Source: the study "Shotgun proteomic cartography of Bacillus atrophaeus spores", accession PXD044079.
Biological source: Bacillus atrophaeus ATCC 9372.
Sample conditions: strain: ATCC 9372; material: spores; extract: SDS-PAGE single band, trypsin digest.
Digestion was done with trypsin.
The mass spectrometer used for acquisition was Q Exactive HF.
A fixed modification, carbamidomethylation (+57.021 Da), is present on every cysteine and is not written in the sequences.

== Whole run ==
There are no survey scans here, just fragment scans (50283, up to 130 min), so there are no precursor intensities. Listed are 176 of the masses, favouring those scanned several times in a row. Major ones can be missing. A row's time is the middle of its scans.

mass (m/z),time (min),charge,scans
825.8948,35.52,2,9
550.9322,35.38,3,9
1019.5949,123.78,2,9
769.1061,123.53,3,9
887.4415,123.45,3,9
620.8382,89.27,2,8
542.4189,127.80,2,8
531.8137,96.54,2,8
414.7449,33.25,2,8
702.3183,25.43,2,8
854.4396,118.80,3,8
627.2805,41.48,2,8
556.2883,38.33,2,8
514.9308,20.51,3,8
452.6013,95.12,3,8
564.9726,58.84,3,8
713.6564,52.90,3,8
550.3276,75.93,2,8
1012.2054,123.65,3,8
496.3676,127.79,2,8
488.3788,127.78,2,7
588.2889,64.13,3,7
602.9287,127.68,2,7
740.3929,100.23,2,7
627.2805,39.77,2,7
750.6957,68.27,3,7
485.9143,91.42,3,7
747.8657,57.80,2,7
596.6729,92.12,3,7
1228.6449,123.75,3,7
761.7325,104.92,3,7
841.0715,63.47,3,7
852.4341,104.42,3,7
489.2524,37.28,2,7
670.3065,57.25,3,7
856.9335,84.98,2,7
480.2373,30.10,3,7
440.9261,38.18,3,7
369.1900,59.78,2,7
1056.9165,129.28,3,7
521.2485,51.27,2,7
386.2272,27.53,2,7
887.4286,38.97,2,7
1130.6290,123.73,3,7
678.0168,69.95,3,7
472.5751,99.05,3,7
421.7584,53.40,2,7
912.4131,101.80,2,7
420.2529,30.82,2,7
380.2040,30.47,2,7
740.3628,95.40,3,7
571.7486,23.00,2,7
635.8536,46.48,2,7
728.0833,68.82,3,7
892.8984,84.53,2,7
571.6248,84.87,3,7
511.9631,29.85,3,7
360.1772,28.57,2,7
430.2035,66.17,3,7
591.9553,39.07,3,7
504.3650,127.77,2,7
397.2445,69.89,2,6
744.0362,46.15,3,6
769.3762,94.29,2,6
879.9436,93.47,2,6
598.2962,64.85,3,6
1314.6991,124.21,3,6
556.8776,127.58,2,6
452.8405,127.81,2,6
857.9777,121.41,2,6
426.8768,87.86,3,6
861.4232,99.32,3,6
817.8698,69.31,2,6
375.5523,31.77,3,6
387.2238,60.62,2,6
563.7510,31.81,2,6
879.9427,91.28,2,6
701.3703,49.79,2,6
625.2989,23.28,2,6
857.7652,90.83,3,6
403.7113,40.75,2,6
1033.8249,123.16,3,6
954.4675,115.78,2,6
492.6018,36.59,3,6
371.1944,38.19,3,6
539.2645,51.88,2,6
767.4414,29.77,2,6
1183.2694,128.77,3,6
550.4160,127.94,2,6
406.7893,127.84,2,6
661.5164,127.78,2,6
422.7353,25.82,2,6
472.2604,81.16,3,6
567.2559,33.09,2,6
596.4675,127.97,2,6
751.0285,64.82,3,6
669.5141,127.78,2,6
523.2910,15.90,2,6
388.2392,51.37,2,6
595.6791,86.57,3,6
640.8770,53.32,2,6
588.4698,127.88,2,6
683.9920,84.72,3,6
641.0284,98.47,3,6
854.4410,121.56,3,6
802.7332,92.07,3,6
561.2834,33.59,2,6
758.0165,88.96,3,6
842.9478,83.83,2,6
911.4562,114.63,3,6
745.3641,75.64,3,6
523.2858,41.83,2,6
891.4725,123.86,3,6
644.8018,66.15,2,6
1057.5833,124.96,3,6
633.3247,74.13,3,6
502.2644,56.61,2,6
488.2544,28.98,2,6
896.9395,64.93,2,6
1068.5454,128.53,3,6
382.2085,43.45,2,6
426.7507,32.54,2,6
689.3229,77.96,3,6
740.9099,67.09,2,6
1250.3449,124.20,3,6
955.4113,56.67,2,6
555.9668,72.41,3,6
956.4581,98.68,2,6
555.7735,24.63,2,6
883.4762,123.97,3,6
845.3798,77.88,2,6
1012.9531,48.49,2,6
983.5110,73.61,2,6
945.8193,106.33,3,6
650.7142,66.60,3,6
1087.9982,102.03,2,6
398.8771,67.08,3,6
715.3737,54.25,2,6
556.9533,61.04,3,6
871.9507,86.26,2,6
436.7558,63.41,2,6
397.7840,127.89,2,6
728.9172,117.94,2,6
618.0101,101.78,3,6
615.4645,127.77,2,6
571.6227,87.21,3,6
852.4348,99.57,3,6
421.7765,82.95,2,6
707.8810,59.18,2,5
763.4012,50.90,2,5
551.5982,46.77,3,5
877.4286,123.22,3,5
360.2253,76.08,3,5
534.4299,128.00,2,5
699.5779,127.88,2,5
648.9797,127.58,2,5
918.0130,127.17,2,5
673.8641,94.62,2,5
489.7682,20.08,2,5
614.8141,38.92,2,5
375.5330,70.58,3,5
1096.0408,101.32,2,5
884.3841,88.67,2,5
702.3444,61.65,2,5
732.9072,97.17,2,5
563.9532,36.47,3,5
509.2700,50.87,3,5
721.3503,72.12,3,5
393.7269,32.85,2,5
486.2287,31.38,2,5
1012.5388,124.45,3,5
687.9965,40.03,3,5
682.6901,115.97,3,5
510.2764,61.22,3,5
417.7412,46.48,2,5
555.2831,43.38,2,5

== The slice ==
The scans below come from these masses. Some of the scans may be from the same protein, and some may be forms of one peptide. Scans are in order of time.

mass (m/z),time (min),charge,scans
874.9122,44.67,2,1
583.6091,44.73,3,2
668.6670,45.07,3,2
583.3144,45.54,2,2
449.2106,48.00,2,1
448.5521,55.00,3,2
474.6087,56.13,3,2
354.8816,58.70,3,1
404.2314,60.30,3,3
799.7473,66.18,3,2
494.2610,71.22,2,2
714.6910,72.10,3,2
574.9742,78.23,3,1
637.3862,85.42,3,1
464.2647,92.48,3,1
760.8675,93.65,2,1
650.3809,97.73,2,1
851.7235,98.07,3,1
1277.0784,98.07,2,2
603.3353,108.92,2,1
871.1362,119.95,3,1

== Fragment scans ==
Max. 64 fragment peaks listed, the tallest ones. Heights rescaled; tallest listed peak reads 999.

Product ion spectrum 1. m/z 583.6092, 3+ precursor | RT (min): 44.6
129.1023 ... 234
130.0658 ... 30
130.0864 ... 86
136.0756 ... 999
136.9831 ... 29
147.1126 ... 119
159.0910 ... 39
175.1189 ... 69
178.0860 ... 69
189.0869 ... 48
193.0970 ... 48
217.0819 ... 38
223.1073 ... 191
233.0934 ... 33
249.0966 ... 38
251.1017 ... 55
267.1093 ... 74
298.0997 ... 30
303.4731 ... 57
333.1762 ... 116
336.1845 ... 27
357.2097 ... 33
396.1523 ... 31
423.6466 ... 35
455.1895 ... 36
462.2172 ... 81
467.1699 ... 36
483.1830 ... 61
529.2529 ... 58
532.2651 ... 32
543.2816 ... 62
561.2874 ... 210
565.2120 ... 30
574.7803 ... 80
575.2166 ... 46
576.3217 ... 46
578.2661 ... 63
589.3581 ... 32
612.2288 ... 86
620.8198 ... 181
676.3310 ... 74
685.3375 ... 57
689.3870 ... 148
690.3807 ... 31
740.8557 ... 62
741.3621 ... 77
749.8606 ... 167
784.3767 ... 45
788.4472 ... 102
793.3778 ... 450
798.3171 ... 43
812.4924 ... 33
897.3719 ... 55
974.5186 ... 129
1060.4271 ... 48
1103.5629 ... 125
Assigned peaks: Y immonium = 136.0756, y13++ = 793.3778, y1-H2O = 129.1023, y5 = 561.2874, a2 = 223.1073, y10++ = 620.8198, y12++ = 749.8606, y6 = 689.3870, y8 = 974.5186, y9 = 1103.5629, y1 = 147.1126, y3 = 333.1762, y7 = 788.4472, y1-NH3 = 130.0864, y4 = 462.2172, y12-H2O++ 13C = 741.3621, y11-H2O++ = 676.3310, internal-EH = 267.1093, y5-H2O = 543.2816, y12-H2O++ = 740.8557, internal-SEEH = 483.1830, y13+++ = 529.2529, y11++ = 685.3375, b2 = 251.1017, b8 = 1060.4271, internal-SE-CO = 189.0869, y13-H2O++ = 784.3767, W immonium = 159.0910, internal-SE = 217.0819, internal-EH-H2O = 249.0966, b2-H2O = 233.0934, internal-KVE = 357.2097, internal-EEH = 396.1523, y2-NH3++ = 130.0658, y6-H2O++ = 336.1845
Ranking:
* YSEEHEWVKVEGEK (confidence 0.99)
Source protein: Glycine cleavage system H protein (gcvH, A0ABM5M0M8)

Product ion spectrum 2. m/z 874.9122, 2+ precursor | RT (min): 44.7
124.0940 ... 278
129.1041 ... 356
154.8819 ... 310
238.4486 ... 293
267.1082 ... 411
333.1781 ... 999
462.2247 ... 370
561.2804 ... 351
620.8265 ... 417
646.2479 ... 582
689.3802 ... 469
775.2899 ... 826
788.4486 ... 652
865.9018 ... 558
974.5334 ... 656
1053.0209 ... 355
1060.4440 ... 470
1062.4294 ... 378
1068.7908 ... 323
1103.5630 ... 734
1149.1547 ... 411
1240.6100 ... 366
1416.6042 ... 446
The same neutral mass as scan 1, at another charge and at about the same time. The peaks in common include scan 1's y3, y4, y5, y6, y7, y8, y9 and y10++.
Assigned peaks: y3 = 333.1781, b6 = 775.2899, y9 = 1103.5630, y8 = 974.5334, y7 = 788.4486, b5 = 646.2479, parent-H2O++ = 865.9018, b8 = 1060.4440, y6 = 689.3802, y10++ = 620.8265, internal-EH = 267.1082, y4 = 462.2247, y10 = 1240.6100, y1-H2O = 129.1041, y5 = 561.2804
Ranking:
* YSEEHEWVKVEGEK (confidence 0.99)
Source protein: Glycine cleavage system H protein (gcvH, A0ABM5M0M8)

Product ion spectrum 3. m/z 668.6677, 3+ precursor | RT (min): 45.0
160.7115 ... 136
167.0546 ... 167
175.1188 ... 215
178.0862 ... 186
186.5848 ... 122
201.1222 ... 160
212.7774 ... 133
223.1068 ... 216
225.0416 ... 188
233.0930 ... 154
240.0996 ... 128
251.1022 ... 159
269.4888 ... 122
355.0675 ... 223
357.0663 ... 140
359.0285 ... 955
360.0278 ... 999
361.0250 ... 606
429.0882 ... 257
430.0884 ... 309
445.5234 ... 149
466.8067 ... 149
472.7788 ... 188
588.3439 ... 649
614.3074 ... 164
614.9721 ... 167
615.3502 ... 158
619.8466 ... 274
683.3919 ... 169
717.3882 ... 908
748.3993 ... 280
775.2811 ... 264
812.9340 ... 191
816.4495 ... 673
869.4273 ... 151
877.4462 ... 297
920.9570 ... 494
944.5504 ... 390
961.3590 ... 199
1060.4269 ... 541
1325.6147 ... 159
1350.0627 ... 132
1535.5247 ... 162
Compared with scan 2, this peptide measures about 255.17 Da heavier. The peaks in common include scan 2's b6 and b8. Shifted by that mass, divided by the ion's charge: that scan's y3 to 588.3439 (y5 here), y4 to 717.3882 (y6 here), y5 to 816.4495 (y7 here), y6 to 944.5504 (y8 here), y10++ to 748.3993 (y12++ here).
Assigned peaks: y6 = 717.3882, y7 = 816.4495, y5 = 588.3439, b8 = 1060.4269, y15++ = 920.9570, y8 = 944.5504, y14++ = 877.4462, y12++ = 748.3993, b6 = 775.2811, a2 = 223.1068, y1 = 175.1188, b7 = 961.3590, y13++ = 812.9340, y8++ = 472.7788, y15+++ = 614.3074, b2 = 251.1022, y10++ = 615.3502, b2-H2O = 233.0930
Ranking:
* YSEEHEWVKVEGEKVR (confidence 0.99)
Source protein: Glycine cleavage system H protein (gcvH, A0ABM5M0M8)

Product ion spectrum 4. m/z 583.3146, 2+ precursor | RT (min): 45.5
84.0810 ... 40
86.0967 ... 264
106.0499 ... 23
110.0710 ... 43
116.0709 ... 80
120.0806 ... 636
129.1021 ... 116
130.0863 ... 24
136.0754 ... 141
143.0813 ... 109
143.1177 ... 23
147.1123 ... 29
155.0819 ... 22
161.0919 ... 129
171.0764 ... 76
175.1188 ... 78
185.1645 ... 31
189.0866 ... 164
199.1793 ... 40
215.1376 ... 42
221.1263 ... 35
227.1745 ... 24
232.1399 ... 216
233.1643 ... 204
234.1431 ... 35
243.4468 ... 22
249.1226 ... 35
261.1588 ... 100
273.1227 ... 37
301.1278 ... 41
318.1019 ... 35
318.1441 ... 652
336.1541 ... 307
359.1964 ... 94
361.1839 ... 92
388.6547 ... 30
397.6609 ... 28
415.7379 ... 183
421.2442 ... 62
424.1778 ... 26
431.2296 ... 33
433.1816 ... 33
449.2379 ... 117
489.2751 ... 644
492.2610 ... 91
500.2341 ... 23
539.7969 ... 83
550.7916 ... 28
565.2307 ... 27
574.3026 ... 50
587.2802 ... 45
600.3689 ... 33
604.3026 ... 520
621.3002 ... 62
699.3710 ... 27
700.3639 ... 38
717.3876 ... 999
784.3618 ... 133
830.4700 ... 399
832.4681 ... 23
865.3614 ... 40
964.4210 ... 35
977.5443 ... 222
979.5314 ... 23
Assigned peaks: y6 = 717.3876, b3-H2O = 318.1441, y4 = 489.2751, F immonium = 120.0806, y5 = 604.3026, y7 = 830.4700, b3 = 336.1541, L/I immonium = 86.0967, y8 = 977.5443, y2 = 232.1399, internal-FI-CO = 233.1643, y7++ = 415.7379, b2 = 189.0866, a2 = 161.0919, b4 = 449.2379, internal-FI = 261.1588, y6++ = 359.1964, y3 = 361.1839, y9++ = 539.7969, y1 = 175.1188, b2-H2O = 171.0764, a4 = 421.2442, parent-H2O++ = 574.3026, y5-NH3 = 587.2802, internal-II-CO = 199.1793, K-NH3 immonium = 84.0810, y6-NH3 = 700.3639, internal-TF-CO = 221.1263, internal-TF = 249.1226, b4-H2O = 431.2296, y6-H2O = 699.3710, internal-II = 227.1745
Ranking:
* STFIIDKEGR (confidence 0.99)
Source protein: thioredoxin-dependent peroxiredoxin (BATR1942_01935, A0ABM5LUJ2)
Likely also present: YHPHGDSAVYESMVR [z=3] - b2 = 301.1278, y4 = 492.2610, y5 = 621.3002, y6 = 784.3618, b8 = 865.3614, b9 = 964.4210

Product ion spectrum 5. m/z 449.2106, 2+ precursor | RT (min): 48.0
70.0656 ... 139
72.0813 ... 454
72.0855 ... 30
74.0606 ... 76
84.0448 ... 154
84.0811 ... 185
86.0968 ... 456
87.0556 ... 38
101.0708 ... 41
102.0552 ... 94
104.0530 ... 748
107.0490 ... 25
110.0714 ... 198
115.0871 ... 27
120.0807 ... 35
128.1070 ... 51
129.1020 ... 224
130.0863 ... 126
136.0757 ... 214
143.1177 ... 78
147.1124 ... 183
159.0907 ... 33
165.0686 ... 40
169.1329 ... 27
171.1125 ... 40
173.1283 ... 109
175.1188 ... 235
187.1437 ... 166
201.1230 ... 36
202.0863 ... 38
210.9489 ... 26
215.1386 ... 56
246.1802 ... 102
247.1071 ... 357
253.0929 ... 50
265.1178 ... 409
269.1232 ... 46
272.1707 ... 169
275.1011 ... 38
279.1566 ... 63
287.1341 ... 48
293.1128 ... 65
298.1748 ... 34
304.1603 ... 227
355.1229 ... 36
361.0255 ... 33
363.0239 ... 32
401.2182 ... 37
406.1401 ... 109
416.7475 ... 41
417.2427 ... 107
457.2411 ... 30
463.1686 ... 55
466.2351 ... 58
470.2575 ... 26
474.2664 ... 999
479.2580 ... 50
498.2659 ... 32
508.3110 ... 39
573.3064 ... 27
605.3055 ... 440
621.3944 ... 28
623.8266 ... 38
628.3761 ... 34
Assigned peaks: y4 = 474.2664, M immonium = 104.0530, L/I immonium = 86.0968, y5 = 605.3055, a2 = 265.1178, y1 = 175.1188, y2 = 304.1603, Y immonium = 136.0757, E-H2O immonium = 84.0448, b3-H2O = 406.1401, y3 = 417.2427, a1 = 102.0552, internal-GI-CO = 143.1177, b2 = 293.1128, b4-H2O = 463.1686, y2-NH3 = 287.1341, internal-GI = 171.1125, b2-H2O = 275.1011, y4-NH3 = 457.2411
Ranking:
* EYMGIER (confidence 0.99)
Source protein: thioredoxin-dependent peroxiredoxin (BATR1942_01935, A0ABM5LUJ2)

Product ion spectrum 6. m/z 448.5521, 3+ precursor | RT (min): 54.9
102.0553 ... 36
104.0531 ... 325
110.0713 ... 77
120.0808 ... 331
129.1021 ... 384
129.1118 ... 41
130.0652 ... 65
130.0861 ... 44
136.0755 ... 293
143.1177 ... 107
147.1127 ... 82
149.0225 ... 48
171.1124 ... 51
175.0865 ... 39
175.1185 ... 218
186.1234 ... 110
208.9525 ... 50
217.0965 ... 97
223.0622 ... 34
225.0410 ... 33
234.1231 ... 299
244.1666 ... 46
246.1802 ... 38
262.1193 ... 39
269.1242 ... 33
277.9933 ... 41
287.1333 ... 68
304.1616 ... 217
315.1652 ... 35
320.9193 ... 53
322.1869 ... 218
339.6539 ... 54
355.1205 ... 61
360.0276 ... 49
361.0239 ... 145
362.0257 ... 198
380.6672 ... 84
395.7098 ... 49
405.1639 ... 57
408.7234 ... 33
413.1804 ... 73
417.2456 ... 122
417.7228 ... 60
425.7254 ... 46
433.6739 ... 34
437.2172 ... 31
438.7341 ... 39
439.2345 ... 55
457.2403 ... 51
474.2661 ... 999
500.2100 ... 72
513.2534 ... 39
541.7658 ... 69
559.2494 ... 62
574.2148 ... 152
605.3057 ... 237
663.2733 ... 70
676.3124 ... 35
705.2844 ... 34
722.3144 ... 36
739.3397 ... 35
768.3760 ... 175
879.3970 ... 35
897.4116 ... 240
Relative to scan 5, the neutral mass is about 446.23 Da heavier. The peaks in common include that scan's y1, y2, y3, y4 and y5. Moved by the same mass: that scan's b2 to 739.3397 (b6 here).
Assigned peaks: y4 = 474.2661, F immonium = 120.0808, M immonium = 104.0531, a2 = 234.1231, Y immonium = 136.0755, y7 = 897.4116, y5 = 605.3057, y1 = 175.1185, y2 = 304.1616, y6 = 768.3760, y3 = 417.2456, internal-GK = 186.1234, internal-GI-CO = 143.1177, y9++ = 541.7658, y2-NH3 = 287.1333, b5-NH3 = 559.2494, y4-NH3 = 457.2403, internal-GI = 171.1124, R immonium = 129.1118, b2 = 262.1193, y8++ = 513.2534, E immonium = 102.0553, b6-NH3 = 722.3144, internal-GKE = 315.1652, y7-H2O = 879.3970, b6 = 739.3397
Ranking:
* NFGKEYMGIER (confidence 0.99)
Source protein: thioredoxin-dependent peroxiredoxin (BATR1942_01935, A0ABM5LUJ2)

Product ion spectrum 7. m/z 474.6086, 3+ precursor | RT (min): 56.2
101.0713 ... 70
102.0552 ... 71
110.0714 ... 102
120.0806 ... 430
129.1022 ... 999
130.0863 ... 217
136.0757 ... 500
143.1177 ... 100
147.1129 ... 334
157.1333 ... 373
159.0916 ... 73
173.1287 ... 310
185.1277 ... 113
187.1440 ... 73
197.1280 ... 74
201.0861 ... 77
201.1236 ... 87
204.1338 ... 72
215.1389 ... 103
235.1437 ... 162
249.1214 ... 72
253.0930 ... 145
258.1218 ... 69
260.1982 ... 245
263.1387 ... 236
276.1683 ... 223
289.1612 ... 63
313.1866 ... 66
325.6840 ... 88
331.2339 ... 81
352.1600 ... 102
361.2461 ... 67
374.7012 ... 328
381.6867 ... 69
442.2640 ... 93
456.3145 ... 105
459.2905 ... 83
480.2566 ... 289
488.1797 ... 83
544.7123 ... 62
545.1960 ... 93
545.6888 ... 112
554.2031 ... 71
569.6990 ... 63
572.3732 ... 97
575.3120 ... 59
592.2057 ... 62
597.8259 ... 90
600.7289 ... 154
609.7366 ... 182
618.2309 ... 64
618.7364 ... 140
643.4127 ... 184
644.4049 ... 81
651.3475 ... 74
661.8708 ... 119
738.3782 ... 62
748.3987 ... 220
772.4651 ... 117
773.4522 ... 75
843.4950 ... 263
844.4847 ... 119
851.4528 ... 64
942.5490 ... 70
Assigned peaks: y1-H2O = 129.1022, y1 = 147.1129, b4 = 480.2566, y8 = 843.4950, y2 = 260.1982, y1-NH3 = 130.0863, y6 = 643.4127, y12++ = 661.8708, y7 = 772.4651, H immonium = 110.0714, internal-DHV = 352.1600, y5 = 572.3732, y4-NH3 = 442.2640, y11++ = 597.8259, b6++ = 325.6840, y4 = 459.2905, y3 = 331.2339, E immonium = 102.0552, y9 = 942.5490, Q immonium = 101.0713, b7-NH3++ = 381.6867, internal-ALQ = 313.1866
Ranking:
* VKDHVAEALQALK (confidence 0.99)
Source protein: thioredoxin-dependent peroxiredoxin (BATR1942_01935, A0ABM5LUJ2)

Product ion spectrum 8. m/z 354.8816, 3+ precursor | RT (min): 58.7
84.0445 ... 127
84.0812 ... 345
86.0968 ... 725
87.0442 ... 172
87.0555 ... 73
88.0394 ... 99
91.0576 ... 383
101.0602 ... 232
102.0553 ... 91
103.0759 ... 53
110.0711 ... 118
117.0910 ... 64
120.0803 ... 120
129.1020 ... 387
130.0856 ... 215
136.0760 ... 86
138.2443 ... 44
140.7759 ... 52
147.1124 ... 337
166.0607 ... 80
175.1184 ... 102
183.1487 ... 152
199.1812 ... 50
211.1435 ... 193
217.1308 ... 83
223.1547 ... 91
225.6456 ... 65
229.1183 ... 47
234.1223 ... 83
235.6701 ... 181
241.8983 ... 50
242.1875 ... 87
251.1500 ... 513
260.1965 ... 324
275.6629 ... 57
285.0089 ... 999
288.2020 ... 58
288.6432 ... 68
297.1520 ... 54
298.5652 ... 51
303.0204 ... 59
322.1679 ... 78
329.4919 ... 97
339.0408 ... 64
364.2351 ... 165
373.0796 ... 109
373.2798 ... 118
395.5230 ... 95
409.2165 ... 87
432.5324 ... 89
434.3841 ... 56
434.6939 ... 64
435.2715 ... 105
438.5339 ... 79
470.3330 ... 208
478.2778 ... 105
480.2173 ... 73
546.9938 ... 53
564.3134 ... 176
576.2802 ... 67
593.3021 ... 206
Assigned peaks: L/I immonium = 86.0968, b2 = 251.1500, y1-H2O = 129.1020, K-NH3 immonium = 84.0812, y1 = 147.1124, y2 = 260.1965, y1-NH3 = 130.0856, y4 = 470.3330, b5 = 593.3021, y4++ = 235.6701, b3 = 364.2351, y3 = 373.2798, H immonium = 110.0711, b4 = 478.2778, D immonium = 88.0394, a2 = 223.1547, y2-H2O = 242.1875, N immonium = 87.0555, internal-HIND = 480.2173, b5-NH3++ = 288.6432, b5-NH3 = 576.2802, b5++ = 297.1520
Ranking:
* LHINDPIIK (confidence 0.99)
Source protein: YkuL (BATR1942_04830, A0ABM5LVZ1)

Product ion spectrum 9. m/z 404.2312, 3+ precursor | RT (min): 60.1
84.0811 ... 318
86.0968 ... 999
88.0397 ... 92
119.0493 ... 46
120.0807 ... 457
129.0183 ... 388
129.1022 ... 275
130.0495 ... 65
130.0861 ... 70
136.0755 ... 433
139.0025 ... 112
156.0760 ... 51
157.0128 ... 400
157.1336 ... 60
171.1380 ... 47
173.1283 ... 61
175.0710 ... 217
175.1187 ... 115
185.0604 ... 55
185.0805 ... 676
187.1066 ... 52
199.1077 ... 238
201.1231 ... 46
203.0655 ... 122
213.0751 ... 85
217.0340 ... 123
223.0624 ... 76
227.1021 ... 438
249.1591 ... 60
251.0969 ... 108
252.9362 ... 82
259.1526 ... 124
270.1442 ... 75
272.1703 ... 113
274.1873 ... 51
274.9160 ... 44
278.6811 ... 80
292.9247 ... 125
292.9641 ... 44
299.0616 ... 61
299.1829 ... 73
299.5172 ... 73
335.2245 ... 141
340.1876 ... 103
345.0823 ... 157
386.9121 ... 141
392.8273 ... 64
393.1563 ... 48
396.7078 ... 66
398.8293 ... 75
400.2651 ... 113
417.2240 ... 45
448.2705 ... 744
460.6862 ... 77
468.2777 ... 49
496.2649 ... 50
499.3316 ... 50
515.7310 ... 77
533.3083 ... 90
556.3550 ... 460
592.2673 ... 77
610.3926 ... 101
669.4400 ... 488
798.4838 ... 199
Assigned peaks: L/I immonium = 86.0968, y8++ = 448.2705, y6 = 669.4400, y5 = 556.3550, K-NH3 immonium = 84.0811, a2 = 175.0710, y7 = 798.4838, y6++ = 335.2245, b2 = 203.0655, y1 = 175.1187, y2 = 272.1703, y3 = 400.2651, internal-LPE = 340.1876, a1 = 88.0397, y5++ = 278.6811, y8+++ 13C = 299.5172, y8+++ = 299.1829, y4 = 499.3316
Ranking:
* DSLPEIGVKPR (confidence 0.99)
Source protein: serine-type D-Ala-D-Ala carboxypeptidase (BATR1942_05375, A0ABM5LW03)

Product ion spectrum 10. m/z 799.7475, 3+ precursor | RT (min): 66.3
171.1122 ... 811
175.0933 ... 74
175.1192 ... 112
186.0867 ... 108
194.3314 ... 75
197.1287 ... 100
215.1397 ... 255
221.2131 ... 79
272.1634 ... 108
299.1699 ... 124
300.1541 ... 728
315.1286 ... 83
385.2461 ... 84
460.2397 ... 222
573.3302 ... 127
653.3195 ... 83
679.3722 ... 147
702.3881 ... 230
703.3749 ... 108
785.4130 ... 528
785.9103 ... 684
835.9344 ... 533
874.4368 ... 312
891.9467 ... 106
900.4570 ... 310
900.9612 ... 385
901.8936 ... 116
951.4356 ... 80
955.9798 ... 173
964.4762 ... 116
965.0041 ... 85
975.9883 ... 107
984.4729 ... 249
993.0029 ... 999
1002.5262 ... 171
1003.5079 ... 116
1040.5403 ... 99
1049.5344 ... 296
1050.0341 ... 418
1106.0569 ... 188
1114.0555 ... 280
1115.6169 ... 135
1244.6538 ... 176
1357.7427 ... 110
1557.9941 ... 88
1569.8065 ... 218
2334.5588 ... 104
Assigned peaks: y18++ = 993.0029, b2 = 171.1122, b3 = 300.1541, y14++ 13C = 785.9103, y15++ = 835.9344, y14++ = 785.4130, y19++ 13C = 1050.0341, y16++ 13C = 900.9612, y8 = 874.4368, y16++ = 900.4570, y19++ = 1049.5344, y20++ = 1114.0555, y18-NH3++ = 984.4729, y6 = 702.3881, y14 = 1569.8065, y11 = 1244.6538, y17-NH3++ = 955.9798, y9 = 1002.5262, y12++ = 679.3722, y10 = 1115.6169, internal-IGQ = 299.1699, y17++ = 964.4762, y1 = 175.1192, y12 = 1357.7427, a3 = 272.1634, internal-GQ = 186.0867, y16-NH3++ = 891.9467, y19-H2O++ = 1040.5403, internal-GQE = 315.1286
Ranking:
* AVEIGQETPDIELKGDNGEKVR (confidence 0.99)
Source protein: thioredoxin-dependent peroxiredoxin (BATR1942_01935, A0ABM5LUJ2)

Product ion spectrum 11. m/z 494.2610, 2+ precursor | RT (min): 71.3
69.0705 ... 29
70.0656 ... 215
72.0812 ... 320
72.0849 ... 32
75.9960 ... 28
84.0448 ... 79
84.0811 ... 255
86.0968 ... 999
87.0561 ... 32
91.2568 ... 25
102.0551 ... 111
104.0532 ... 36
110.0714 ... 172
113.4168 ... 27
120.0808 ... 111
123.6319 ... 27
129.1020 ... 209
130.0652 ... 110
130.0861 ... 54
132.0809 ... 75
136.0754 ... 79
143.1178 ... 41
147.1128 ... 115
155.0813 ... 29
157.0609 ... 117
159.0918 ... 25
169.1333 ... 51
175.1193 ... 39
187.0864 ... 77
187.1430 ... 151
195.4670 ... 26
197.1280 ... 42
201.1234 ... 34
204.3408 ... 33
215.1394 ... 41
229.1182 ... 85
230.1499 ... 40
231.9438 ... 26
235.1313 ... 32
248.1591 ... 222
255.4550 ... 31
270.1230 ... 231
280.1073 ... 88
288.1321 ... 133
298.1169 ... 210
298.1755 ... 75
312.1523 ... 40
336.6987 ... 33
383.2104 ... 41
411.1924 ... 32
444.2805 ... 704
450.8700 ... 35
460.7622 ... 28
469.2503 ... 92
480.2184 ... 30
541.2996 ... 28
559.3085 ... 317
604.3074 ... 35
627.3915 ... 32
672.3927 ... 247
Assigned peaks: L/I immonium = 86.0968, y4 = 444.2805, V immonium = 72.0812, y5 = 559.3085, K-NH3 immonium = 84.0811, y6 = 672.3927, y2 = 248.1591, P immonium = 70.0656, b2-H2O = 298.1169, y1-H2O = 129.1020, a2 = 288.1321, y1 = 147.1128, a1 = 102.0551, internal-ID = 229.1182, E-H2O immonium = 84.0448, internal-PVT = 298.1755, y1-NH3 = 130.0861, internal-PV-CO = 169.1333, internal-PV = 197.1280, internal-DPV = 312.1523, y2-H2O = 230.1499, internal-VT = 201.1234, y6++ = 336.6987, y5-H2O = 541.2996, W immonium = 159.0918
Ranking:
* EWIDPVTK (confidence 0.99)
Source protein: serine-type D-Ala-D-Ala carboxypeptidase (BATR1942_05375, A0ABM5LW03)

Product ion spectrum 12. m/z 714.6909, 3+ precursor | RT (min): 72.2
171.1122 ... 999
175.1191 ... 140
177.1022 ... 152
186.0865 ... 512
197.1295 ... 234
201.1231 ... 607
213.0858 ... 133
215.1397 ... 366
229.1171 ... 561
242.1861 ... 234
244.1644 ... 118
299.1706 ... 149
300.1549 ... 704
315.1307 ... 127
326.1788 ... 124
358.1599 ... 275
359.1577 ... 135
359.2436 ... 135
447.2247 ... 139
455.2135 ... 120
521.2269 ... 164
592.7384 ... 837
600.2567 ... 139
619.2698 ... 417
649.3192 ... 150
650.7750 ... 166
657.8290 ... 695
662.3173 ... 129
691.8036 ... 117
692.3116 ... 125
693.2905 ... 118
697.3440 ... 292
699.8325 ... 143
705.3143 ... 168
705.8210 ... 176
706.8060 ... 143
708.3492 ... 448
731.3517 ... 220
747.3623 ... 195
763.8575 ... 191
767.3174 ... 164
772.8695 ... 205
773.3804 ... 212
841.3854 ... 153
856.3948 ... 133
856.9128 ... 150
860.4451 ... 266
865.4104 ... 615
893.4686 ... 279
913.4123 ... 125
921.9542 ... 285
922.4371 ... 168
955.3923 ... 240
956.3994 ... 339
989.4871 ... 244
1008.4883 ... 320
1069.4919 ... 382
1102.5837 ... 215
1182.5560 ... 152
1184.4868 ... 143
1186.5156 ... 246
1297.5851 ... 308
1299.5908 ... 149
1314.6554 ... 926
Compared with scan 10, this peptide measures about 255.17 Da lighter. Shared peaks include scan 10's b2 and b3. Shifted by that mass: that scan's y6 to 447.2247 (y4 here), y8 to 619.2698 (y6 here), y9 to 747.3623 (y7 here), y10 to 860.4451 (y8 here), y11 to 989.4871 (y9 here).
Assigned peaks: b2 = 171.1122, y12 = 1314.6554, b3 = 300.1549, y12++ = 657.8290, y16++ = 865.4104, internal-VE-CO = 201.1231, internal-VE = 229.1171, internal-GQ = 186.0865, y13++ = 708.3492, y6 = 619.2698, y17++ = 921.9542, internal-DIE = 358.1599, y8 = 860.4451, y9 = 989.4871, internal-LK = 242.1861, y10 = 1102.5837, y14++ = 772.8695, y7 = 747.3623, y14-H2O++ = 763.8575, y12-NH3++ = 649.3192, y16-NH3++ = 856.9128, internal-IGQ = 299.1706, y13-NH3++ = 699.8325, y4 = 447.2247, internal-QET = 359.1577, internal-PD = 213.0858, y16-H2O++ = 856.3948, internal-GQE = 315.1307, internal-PDIE = 455.2135
Ranking:
* AVEIGQETPDIELKGDNGEK (confidence 0.99)
Source protein: thioredoxin-dependent peroxiredoxin (BATR1942_01935, A0ABM5LUJ2)

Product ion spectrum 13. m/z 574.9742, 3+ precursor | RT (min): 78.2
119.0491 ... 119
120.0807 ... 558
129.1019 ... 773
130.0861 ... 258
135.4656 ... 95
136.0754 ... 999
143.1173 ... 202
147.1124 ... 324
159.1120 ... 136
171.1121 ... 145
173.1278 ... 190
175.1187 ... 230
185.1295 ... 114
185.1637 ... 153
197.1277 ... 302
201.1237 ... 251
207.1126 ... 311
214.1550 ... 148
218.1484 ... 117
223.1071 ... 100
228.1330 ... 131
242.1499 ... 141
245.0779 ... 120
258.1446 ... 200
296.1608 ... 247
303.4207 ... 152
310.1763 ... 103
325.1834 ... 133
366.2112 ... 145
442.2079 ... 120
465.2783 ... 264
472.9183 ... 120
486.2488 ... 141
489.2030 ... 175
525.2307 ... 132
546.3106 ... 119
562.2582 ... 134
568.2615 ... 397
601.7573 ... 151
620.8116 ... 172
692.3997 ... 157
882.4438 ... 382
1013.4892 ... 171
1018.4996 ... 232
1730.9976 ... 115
Assigned peaks: Y immonium = 136.0754, y1-H2O = 129.1019, y7 = 882.4438, y1 = 147.1124, b5-H2O = 465.2783, y1-NH3 = 130.0861, b3-NH3 = 296.1608, y10++ = 620.8116, y8 = 1013.4892, b7-H2O = 692.3997, a2 = 214.1550, b4-H2O = 366.2112, b2 = 242.1499, y5-NH3++ = 325.1834, y2 = 310.1763
Ranking:
* QLAAVLNMSEEKVYK (confidence 0.90)
Source protein: serine-type D-Ala-D-Ala carboxypeptidase (BATR1942_05375, A0ABM5LW03)

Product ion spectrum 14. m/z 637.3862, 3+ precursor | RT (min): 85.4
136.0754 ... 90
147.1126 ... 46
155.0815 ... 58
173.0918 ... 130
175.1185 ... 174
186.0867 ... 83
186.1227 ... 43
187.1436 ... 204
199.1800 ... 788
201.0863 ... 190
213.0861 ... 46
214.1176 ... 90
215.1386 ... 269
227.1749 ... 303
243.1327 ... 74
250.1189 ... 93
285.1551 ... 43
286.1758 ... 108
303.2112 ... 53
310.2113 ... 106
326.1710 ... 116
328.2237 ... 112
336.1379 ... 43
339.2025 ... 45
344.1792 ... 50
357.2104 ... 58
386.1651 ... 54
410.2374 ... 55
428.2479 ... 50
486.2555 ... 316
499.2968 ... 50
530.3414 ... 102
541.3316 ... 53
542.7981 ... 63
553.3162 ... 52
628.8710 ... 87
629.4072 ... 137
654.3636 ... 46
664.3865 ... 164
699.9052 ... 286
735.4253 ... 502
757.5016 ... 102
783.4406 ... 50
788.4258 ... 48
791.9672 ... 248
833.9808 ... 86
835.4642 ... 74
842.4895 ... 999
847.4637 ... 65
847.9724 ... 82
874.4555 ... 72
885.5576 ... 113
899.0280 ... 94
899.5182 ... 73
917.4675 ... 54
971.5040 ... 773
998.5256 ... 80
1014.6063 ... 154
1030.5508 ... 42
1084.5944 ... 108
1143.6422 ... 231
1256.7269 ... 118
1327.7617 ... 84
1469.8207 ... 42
Assigned peaks: y15++ = 842.4895, a2 = 199.1800, y13++ = 735.4253, b2 = 227.1749, y12++ = 699.9052, internal-IT = 215.1386, y14++ = 791.9672, y9 = 1143.6422, internal-IT-CO = 187.1436, y1 = 175.1185, y11++ = 664.3865, y8 = 1014.6063, y5 = 629.4072, y10 = 1256.7269, y7 = 885.5576, b3 = 328.2237, internal-TLA = 286.1758, b3-H2O = 310.2113, y4 = 530.3414, y6 = 757.5016, y16++ = 899.0280, internal-VN = 214.1176, y10++ = 628.8710, y15-NH3++ = 833.9808, y11 = 1327.7617, internal-LE = 243.1327, internal-TLAA = 357.2104, y2 = 303.2112, y8-NH3++ = 499.2968, y14-NH3++ = 783.4406, internal-VN-CO = 186.1227, y13 = 1469.8207
Ranking:
* IITLAAALEEQKVNLKR (confidence 0.99)
Source protein: serine-type D-Ala-D-Ala carboxypeptidase (BATR1942_05375, A0ABM5LW03)
Likely also present: AEANVETILPGYTHLQR [z=3] - b2 = 201.0863, b4 = 386.1651, y4 = 553.3162, y5 = 654.3636, y7 = 874.4555, y8 = 971.5040, y9 = 1084.5944

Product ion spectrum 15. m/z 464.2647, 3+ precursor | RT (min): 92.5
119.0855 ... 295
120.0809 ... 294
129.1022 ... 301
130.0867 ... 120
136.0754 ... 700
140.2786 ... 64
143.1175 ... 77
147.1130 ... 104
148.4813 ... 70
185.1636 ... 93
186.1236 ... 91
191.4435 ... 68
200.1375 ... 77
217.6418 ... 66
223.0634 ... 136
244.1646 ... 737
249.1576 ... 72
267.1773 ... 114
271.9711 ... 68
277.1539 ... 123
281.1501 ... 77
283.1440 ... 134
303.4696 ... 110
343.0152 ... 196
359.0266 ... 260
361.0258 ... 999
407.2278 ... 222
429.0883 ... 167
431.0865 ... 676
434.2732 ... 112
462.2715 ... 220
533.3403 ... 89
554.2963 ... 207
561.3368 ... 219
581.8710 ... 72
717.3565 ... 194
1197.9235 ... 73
Assigned peaks: y2 = 244.1646, Y immonium = 136.0754, y1-H2O = 129.1022, F immonium = 120.0809, y3 = 407.2278, b4 = 462.2715, b5 = 561.3368, y4 = 554.2963, y5 = 717.3565, internal-YI = 277.1539, y1-NH3 = 130.0867, a4 = 434.2732, y1 = 147.1130, b2 = 186.1236, a5 = 533.3403, internal-YI-CO = 249.1576
Ranking:
* GKYIVLYFYPK (confidence 0.99)
Source protein: thioredoxin-dependent peroxiredoxin (BATR1942_01935, A0ABM5LUJ2)

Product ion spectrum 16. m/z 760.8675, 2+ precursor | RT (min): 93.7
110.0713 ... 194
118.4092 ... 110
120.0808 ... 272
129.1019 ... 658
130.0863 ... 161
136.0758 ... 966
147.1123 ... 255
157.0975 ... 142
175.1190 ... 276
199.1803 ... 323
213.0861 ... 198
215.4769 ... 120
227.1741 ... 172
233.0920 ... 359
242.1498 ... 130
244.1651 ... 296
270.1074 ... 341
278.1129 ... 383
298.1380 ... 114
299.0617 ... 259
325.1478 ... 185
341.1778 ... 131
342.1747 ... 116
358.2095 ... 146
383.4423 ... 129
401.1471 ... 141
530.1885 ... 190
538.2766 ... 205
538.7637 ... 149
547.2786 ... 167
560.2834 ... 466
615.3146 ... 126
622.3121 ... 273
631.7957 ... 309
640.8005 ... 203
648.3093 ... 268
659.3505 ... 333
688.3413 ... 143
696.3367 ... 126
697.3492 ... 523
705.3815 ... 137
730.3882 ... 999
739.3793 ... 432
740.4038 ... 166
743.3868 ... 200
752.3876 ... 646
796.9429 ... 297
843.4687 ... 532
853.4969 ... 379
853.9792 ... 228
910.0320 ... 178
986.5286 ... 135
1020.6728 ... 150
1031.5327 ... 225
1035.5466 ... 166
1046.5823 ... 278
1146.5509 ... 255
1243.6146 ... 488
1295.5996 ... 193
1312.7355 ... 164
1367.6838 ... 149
Assigned peaks: y7 = 730.3882, Y immonium = 136.0758, y1-H2O = 129.1019, y8 = 843.4687, y12 = 1243.6146, y5 = 560.2834, b2 = 278.1129, internal-PDG = 270.1074, y6 = 659.3505, y2 = 244.1651, y12++ = 622.3121, y1 = 147.1123, y11 = 1146.5509, y10 = 1031.5327, b5-NH3 = 530.1885, y1-NH3 = 130.0863, y3 = 358.2095, internal-PDGM = 401.1471, y3-NH3 = 341.1778, internal-AVA = 242.1498
Ranking:
* YNPDGMIAVAMNPK (confidence 0.99)
Source protein: serine-type D-Ala-D-Ala carboxypeptidase (BATR1942_05375, A0ABM5LW03)

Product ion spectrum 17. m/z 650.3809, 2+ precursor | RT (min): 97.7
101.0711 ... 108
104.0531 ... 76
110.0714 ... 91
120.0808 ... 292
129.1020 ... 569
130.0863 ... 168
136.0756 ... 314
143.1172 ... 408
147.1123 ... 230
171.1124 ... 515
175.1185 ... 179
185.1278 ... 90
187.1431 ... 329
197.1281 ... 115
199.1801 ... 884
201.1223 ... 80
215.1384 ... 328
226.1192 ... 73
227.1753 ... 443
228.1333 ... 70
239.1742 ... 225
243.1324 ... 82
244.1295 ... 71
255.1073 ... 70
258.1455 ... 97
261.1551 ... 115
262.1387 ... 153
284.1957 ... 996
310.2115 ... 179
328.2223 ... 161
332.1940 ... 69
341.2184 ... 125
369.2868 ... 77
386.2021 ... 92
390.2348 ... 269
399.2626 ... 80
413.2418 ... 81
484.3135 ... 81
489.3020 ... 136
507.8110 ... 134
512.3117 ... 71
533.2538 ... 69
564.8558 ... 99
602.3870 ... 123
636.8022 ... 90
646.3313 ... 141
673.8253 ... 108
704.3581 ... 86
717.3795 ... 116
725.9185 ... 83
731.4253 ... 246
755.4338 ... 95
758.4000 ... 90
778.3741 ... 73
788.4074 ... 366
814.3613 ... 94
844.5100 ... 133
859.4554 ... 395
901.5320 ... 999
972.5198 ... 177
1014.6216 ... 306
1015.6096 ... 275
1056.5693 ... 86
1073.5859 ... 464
Compared with scan 14, the neutral mass is about 610.39 Da lighter. The peaks in common include scan 14's b2 and b3. Shifted by that mass: that scan's y6 to 147.1123 (y1 here), y9 to 533.2538 (y4 here), y10 to 646.3313 (y5 here), y11 to 717.3795 (y6 here).
Assigned peaks: a2 = 199.1801, y1-H2O = 129.1020, y10 = 1073.5859, b2 = 227.1753, y8 = 859.4554, y7 = 788.4074, y1 = 147.1123, b3-H2O = 310.2115, y9 = 972.5198, y1-NH3 = 130.0863, b3 = 328.2223, y5 = 646.3313, y6 = 717.3795, Q immonium = 101.0711, y2-NH3 = 258.1455, y3-H2O = 386.2021, y10-NH3 = 1056.5693, y4 = 533.2538
Ranking:
* IITLAAALEEQK (confidence 0.99)
Source protein: serine-type D-Ala-D-Ala carboxypeptidase (BATR1942_05375, A0ABM5LW03)
Likely also present: GLLIGIELVKDK [z=2] - b2 = 171.1124, y2 = 262.1387, b3 = 284.1957, y3 = 390.2348, y4 = 489.3020, y5 = 602.3870, y6 = 731.4253, y7 = 844.5100, y8 = 901.5320, y9 = 1014.6216

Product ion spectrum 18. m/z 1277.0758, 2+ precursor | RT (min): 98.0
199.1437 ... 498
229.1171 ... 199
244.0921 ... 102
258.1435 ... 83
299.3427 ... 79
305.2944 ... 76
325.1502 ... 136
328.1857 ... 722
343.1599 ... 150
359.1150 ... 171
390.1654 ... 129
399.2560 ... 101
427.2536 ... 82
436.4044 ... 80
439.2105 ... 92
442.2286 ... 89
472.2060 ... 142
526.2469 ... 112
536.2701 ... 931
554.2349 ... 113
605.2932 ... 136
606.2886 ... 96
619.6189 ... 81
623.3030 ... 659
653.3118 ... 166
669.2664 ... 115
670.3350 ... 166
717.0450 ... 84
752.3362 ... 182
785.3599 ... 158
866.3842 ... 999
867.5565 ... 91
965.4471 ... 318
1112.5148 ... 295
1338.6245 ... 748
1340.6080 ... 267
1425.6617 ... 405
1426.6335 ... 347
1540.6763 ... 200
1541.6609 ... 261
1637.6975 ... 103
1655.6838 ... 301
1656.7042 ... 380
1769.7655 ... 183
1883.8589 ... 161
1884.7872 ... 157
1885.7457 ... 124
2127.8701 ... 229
Assigned peaks: y7 = 866.3842, y4 = 536.2701, y11 = 1338.6245, b3 = 328.1857, y5 = 623.3030, b2 = 199.1437, y12 = 1425.6617, y8 = 965.4471, y14 = 1655.6838, y9 = 1112.5148, y13 = 1540.6763, internal-VE = 229.1171, y6 = 752.3362, internal-NED = 359.1150, b6-NH3 = 653.3118, b6 = 670.3350, b7 = 785.3599, internal-EVN = 343.1599, internal-EVN-H2O = 325.1502, y5-H2O = 605.2932, internal-PYE = 390.1654, y14-H2O = 1637.6975, internal-NE = 244.0921, a4 = 399.2560, y5-NH3 = 606.2886, y3 = 439.2105, internal-VEVN = 442.2286, y2-H2O = 258.1435, b4 = 427.2536
Ranking:
* VVEVNEDLDDSPEFVNESPYEK (confidence 0.99)
Source protein: Glycine cleavage system H protein (gcvH, A0ABM5M0M8)

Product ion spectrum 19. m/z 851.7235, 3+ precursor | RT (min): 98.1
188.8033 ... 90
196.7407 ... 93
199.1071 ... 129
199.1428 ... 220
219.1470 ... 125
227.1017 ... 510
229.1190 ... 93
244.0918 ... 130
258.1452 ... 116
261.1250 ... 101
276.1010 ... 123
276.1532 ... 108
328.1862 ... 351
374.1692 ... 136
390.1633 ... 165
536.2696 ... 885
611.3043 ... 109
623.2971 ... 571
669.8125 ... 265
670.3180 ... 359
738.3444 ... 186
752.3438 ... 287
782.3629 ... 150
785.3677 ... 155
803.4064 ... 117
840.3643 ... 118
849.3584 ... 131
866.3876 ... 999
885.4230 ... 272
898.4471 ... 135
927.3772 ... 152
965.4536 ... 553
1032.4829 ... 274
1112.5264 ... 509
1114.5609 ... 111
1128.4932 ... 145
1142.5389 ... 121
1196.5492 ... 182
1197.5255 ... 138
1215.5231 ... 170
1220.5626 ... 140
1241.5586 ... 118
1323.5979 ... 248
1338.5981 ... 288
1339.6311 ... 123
The same neutral mass as scan 18, at another charge and at about the same time. Recurring here: scan 18's b7, y4, y5, y6, y7, y8, y9 and y11.
Assigned peaks: y7 = 866.3876, y4 = 536.2696, y5 = 623.2971, y8 = 965.4536, internal-PE = 227.1017, y9 = 1112.5264, y11++ 13C = 670.3180, b3 = 328.1862, y11 = 1338.5981, y6 = 752.3438, y11++ = 669.8125, b2 = 199.1428, b11 = 1215.5231, internal-PYE = 390.1633, b7 = 785.3677, b10 = 1128.4932, b11-H2O = 1197.5255, internal-PEF = 374.1692, b8 = 898.4471, y7-NH3 = 849.3584, internal-NE = 244.0918, internal-PE-CO = 199.1071, y10 = 1241.5586, y2-H2O = 258.1452, y2 = 276.1532, internal-VE = 229.1190
Ranking:
* VVEVNEDLDDSPEFVNESPYEK (confidence 0.99)
Source protein: Glycine cleavage system H protein (gcvH, A0ABM5M0M8)
Likely also present: TMM(ox)QYFFQSSNFR [z=2] - y6 = 738.3444, y7 = 885.4230, y8 = 1032.4829, y10 = 1323.5979

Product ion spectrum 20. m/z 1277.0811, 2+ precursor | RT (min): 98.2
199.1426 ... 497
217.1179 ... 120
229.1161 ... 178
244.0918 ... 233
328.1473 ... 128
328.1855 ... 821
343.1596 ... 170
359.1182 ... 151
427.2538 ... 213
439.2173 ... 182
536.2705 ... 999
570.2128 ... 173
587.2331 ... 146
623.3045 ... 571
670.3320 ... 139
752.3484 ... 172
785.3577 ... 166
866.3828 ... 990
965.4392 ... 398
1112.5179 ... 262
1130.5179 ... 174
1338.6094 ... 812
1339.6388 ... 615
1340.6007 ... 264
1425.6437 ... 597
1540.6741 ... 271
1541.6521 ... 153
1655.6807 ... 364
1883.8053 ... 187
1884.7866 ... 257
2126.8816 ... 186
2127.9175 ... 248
The same neutral mass as scan 19, at another charge and at about the same time. Shared peaks include scan 19's b7, y4, y5, y6, y7, y8, y9 and y11.
Assigned peaks: y4 = 536.2705, y7 = 866.3828, b3 = 328.1855, y11 = 1338.6094, y12 = 1425.6437, y5 = 623.3045, b2 = 199.1426, y8 = 965.4392, y14 = 1655.6807, y13 = 1540.6741, y9 = 1112.5179, internal-NE = 244.0918, b4 = 427.2538, y16 = 1883.8053, y18 = 2126.8816, y3 = 439.2173, internal-VE = 229.1161, y6 = 752.3484, internal-EVN = 343.1596, b7 = 785.3577, internal-NED = 359.1182, b6 = 670.3320
Ranking:
* VVEVNEDLDDSPEFVNESPYEK (confidence 0.99)
Source protein: Glycine cleavage system H protein (gcvH, A0ABM5M0M8)

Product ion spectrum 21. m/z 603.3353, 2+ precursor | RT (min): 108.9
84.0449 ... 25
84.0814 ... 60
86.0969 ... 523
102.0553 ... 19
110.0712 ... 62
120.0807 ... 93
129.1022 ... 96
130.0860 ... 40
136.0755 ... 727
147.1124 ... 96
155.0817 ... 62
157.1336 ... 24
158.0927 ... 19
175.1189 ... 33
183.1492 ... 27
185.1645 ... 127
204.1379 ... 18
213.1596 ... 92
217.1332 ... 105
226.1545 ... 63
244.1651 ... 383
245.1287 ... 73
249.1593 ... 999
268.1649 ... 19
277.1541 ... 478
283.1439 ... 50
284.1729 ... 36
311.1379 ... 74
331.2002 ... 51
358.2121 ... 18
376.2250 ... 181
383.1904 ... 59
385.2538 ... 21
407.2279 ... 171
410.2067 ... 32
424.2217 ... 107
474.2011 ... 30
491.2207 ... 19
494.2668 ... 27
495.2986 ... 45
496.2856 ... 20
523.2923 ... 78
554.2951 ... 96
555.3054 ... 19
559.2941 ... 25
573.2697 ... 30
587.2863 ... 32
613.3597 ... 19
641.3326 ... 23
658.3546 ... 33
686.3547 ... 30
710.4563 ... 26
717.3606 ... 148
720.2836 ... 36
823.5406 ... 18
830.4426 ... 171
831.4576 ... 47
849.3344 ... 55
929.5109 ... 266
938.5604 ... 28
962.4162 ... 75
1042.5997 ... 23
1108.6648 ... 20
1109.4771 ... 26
Against scan 15, this peptide measures about 185.12 Da lighter. Recurring here: that scan's y1, y2, y3, y4 and y5. Shifted by that mass: scan 15's b4 to 277.1541 (b2 here), b5 to 376.2250 (b3 here).
Assigned peaks: a2 = 249.1593, Y immonium = 136.0755, L/I immonium = 86.0969, b2 = 277.1541, y2 = 244.1651, y7 = 929.5109, b3 = 376.2250, y3 = 407.2279, y6 = 830.4426, y5 = 717.3606, internal-IV-CO = 185.1645, internal-LYF = 424.2217, y4 = 554.2951, y1-H2O = 129.1022, y1 = 147.1124, F immonium = 120.0807, internal-IV = 213.1596, internal-VLYF = 523.2923, internal-YF = 311.1379, y2-H2O = 226.1545, K-NH3 immonium = 84.0814, internal-YF-CO = 283.1439, y1-NH3 = 130.0860, internal-LYFY = 587.2863, internal-YFY = 474.2011, y8 = 1042.5997, b3-H2O = 358.2121
Ranking:
* YIVLYFYPK (confidence 0.99)
Source protein: thioredoxin-dependent peroxiredoxin (BATR1942_01935, A0ABM5LUJ2)

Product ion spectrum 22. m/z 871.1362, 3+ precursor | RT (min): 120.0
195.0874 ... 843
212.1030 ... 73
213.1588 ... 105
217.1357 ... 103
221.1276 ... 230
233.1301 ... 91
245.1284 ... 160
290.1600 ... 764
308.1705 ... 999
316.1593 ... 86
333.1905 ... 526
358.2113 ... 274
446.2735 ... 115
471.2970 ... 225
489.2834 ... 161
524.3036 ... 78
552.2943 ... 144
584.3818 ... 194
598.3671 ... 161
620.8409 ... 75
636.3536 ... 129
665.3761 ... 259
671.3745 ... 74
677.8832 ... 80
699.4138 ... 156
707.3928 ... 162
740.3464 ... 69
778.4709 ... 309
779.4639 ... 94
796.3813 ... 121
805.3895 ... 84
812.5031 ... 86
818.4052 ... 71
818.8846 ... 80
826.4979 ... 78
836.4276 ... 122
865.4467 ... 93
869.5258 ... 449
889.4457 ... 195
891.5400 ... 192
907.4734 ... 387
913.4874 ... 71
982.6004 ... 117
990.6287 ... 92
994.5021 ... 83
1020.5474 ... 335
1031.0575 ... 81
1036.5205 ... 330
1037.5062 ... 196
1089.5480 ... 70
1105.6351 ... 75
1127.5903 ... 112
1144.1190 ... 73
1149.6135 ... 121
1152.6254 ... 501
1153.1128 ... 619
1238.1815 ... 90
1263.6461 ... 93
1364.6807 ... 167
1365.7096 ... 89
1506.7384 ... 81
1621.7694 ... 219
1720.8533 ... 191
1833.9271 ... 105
Assigned peaks: b3 = 308.1705, b2 = 195.0874, b3-H2O = 290.1600, y2 = 333.1905, y20++ = 1152.6254, y8 = 907.4734, y9 = 1020.5474, b7 = 778.4709, internal-IPF = 358.2113, b6 = 665.3761, internal-IPFL = 471.2970, y14 = 1621.7694, y8-H2O = 889.4457, internal-PFLLL = 584.3818, b8 = 891.5400, y15 = 1720.8533, y6 = 707.3928, y4 = 489.2834, internal-PF = 245.1284, b5 = 552.2943, y5 = 636.3536, y7 = 836.4276, b8++ = 446.2735, internal-LV = 213.1588, y16 = 1833.9271, parent-NH3+++ = 865.4467, b9 = 990.6287, y2-NH3 = 316.1593, y13 = 1506.7384, b10 = 1105.6351, y20-NH3++ = 1144.1190, y7-H2O = 818.4052
Ranking:
* HGIPFLLLVDDENKLAEAFGVWK (confidence 0.99)
Source protein: thioredoxin-dependent peroxiredoxin (BATR1942_01935, A0ABM5LUJ2)
Likely also present: TFQTNIFSMFYLTK [z=2] - y4 = 524.3036, y5 = 671.3745, y8 = 1036.5205, y10 = 1263.6461

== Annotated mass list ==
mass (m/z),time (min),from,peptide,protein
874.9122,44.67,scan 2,YSEEHEWVKVEGEK,gcvH
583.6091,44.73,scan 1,YSEEHEWVKVEGEK,gcvH
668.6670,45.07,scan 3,YSEEHEWVKVEGEKVR,gcvH
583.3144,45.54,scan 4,STFIIDKEGR,thioredoxin-dependent peroxiredoxin (A0ABM5LUJ2)
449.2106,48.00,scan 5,EYMGIER,thioredoxin-dependent peroxiredoxin (A0ABM5LUJ2)
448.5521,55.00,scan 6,NFGKEYMGIER,thioredoxin-dependent peroxiredoxin (A0ABM5LUJ2)
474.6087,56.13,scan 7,VKDHVAEALQALK,thioredoxin-dependent peroxiredoxin (A0ABM5LUJ2)
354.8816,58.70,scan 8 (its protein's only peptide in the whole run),LHINDPIIK,YkuL (A0ABM5LVZ1) (rests on one peptide)
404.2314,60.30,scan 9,DSLPEIGVKPR,serine-type D-Ala-D-Ala carboxypeptidase (A0ABM5LW03)
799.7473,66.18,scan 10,AVEIGQETPDIELKGDNGEKVR,thioredoxin-dependent peroxiredoxin (A0ABM5LUJ2)
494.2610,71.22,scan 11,EWIDPVTK,serine-type D-Ala-D-Ala carboxypeptidase (A0ABM5LW03)
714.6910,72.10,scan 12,AVEIGQETPDIELKGDNGEK,thioredoxin-dependent peroxiredoxin (A0ABM5LUJ2)
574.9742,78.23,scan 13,QLAAVLNMSEEKVYK,serine-type D-Ala-D-Ala carboxypeptidase (A0ABM5LW03)
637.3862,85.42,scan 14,IITLAAALEEQKVNLKR,serine-type D-Ala-D-Ala carboxypeptidase (A0ABM5LW03)
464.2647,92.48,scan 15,GKYIVLYFYPK,thioredoxin-dependent peroxiredoxin (A0ABM5LUJ2)
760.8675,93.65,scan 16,YNPDGMIAVAMNPK,serine-type D-Ala-D-Ala carboxypeptidase (A0ABM5LW03)
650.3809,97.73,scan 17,IITLAAALEEQK,serine-type D-Ala-D-Ala carboxypeptidase (A0ABM5LW03)
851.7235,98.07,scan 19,VVEVNEDLDDSPEFVNESPYEK,gcvH
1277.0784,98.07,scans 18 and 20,VVEVNEDLDDSPEFVNESPYEK,gcvH
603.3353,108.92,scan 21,YIVLYFYPK,thioredoxin-dependent peroxiredoxin (A0ABM5LUJ2)
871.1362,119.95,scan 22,HGIPFLLLVDDENKLAEAFGVWK,thioredoxin-dependent peroxiredoxin (A0ABM5LUJ2)

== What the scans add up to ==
- Scans 1, 2, 3, 18, 19 and 20: 3 peptides of Glycine cleavage system H protein (gcvH, A0ABM5M0M8). These scans cover residues 9-24 and 76-97 of its 127 residues.
- Scans 4, 5, 6, 7, 10, 12, 15, 21 and 22: 9 peptides of thioredoxin-dependent peroxiredoxin (BATR1942_01935, A0ABM5LUJ2). These scans cover residues 2-23, 29-39, 84-106, 110-130 and 140-152 of its 157 residues.
- Scans 9, 11, 13, 14, 16 and 17: 6 peptides of serine-type D-Ala-D-Ala carboxypeptidase (BATR1942_05375, A0ABM5LW03). These scans cover residues 95-109, 241-254, 298-314, 440-447 and 558-568 of its 639 residues.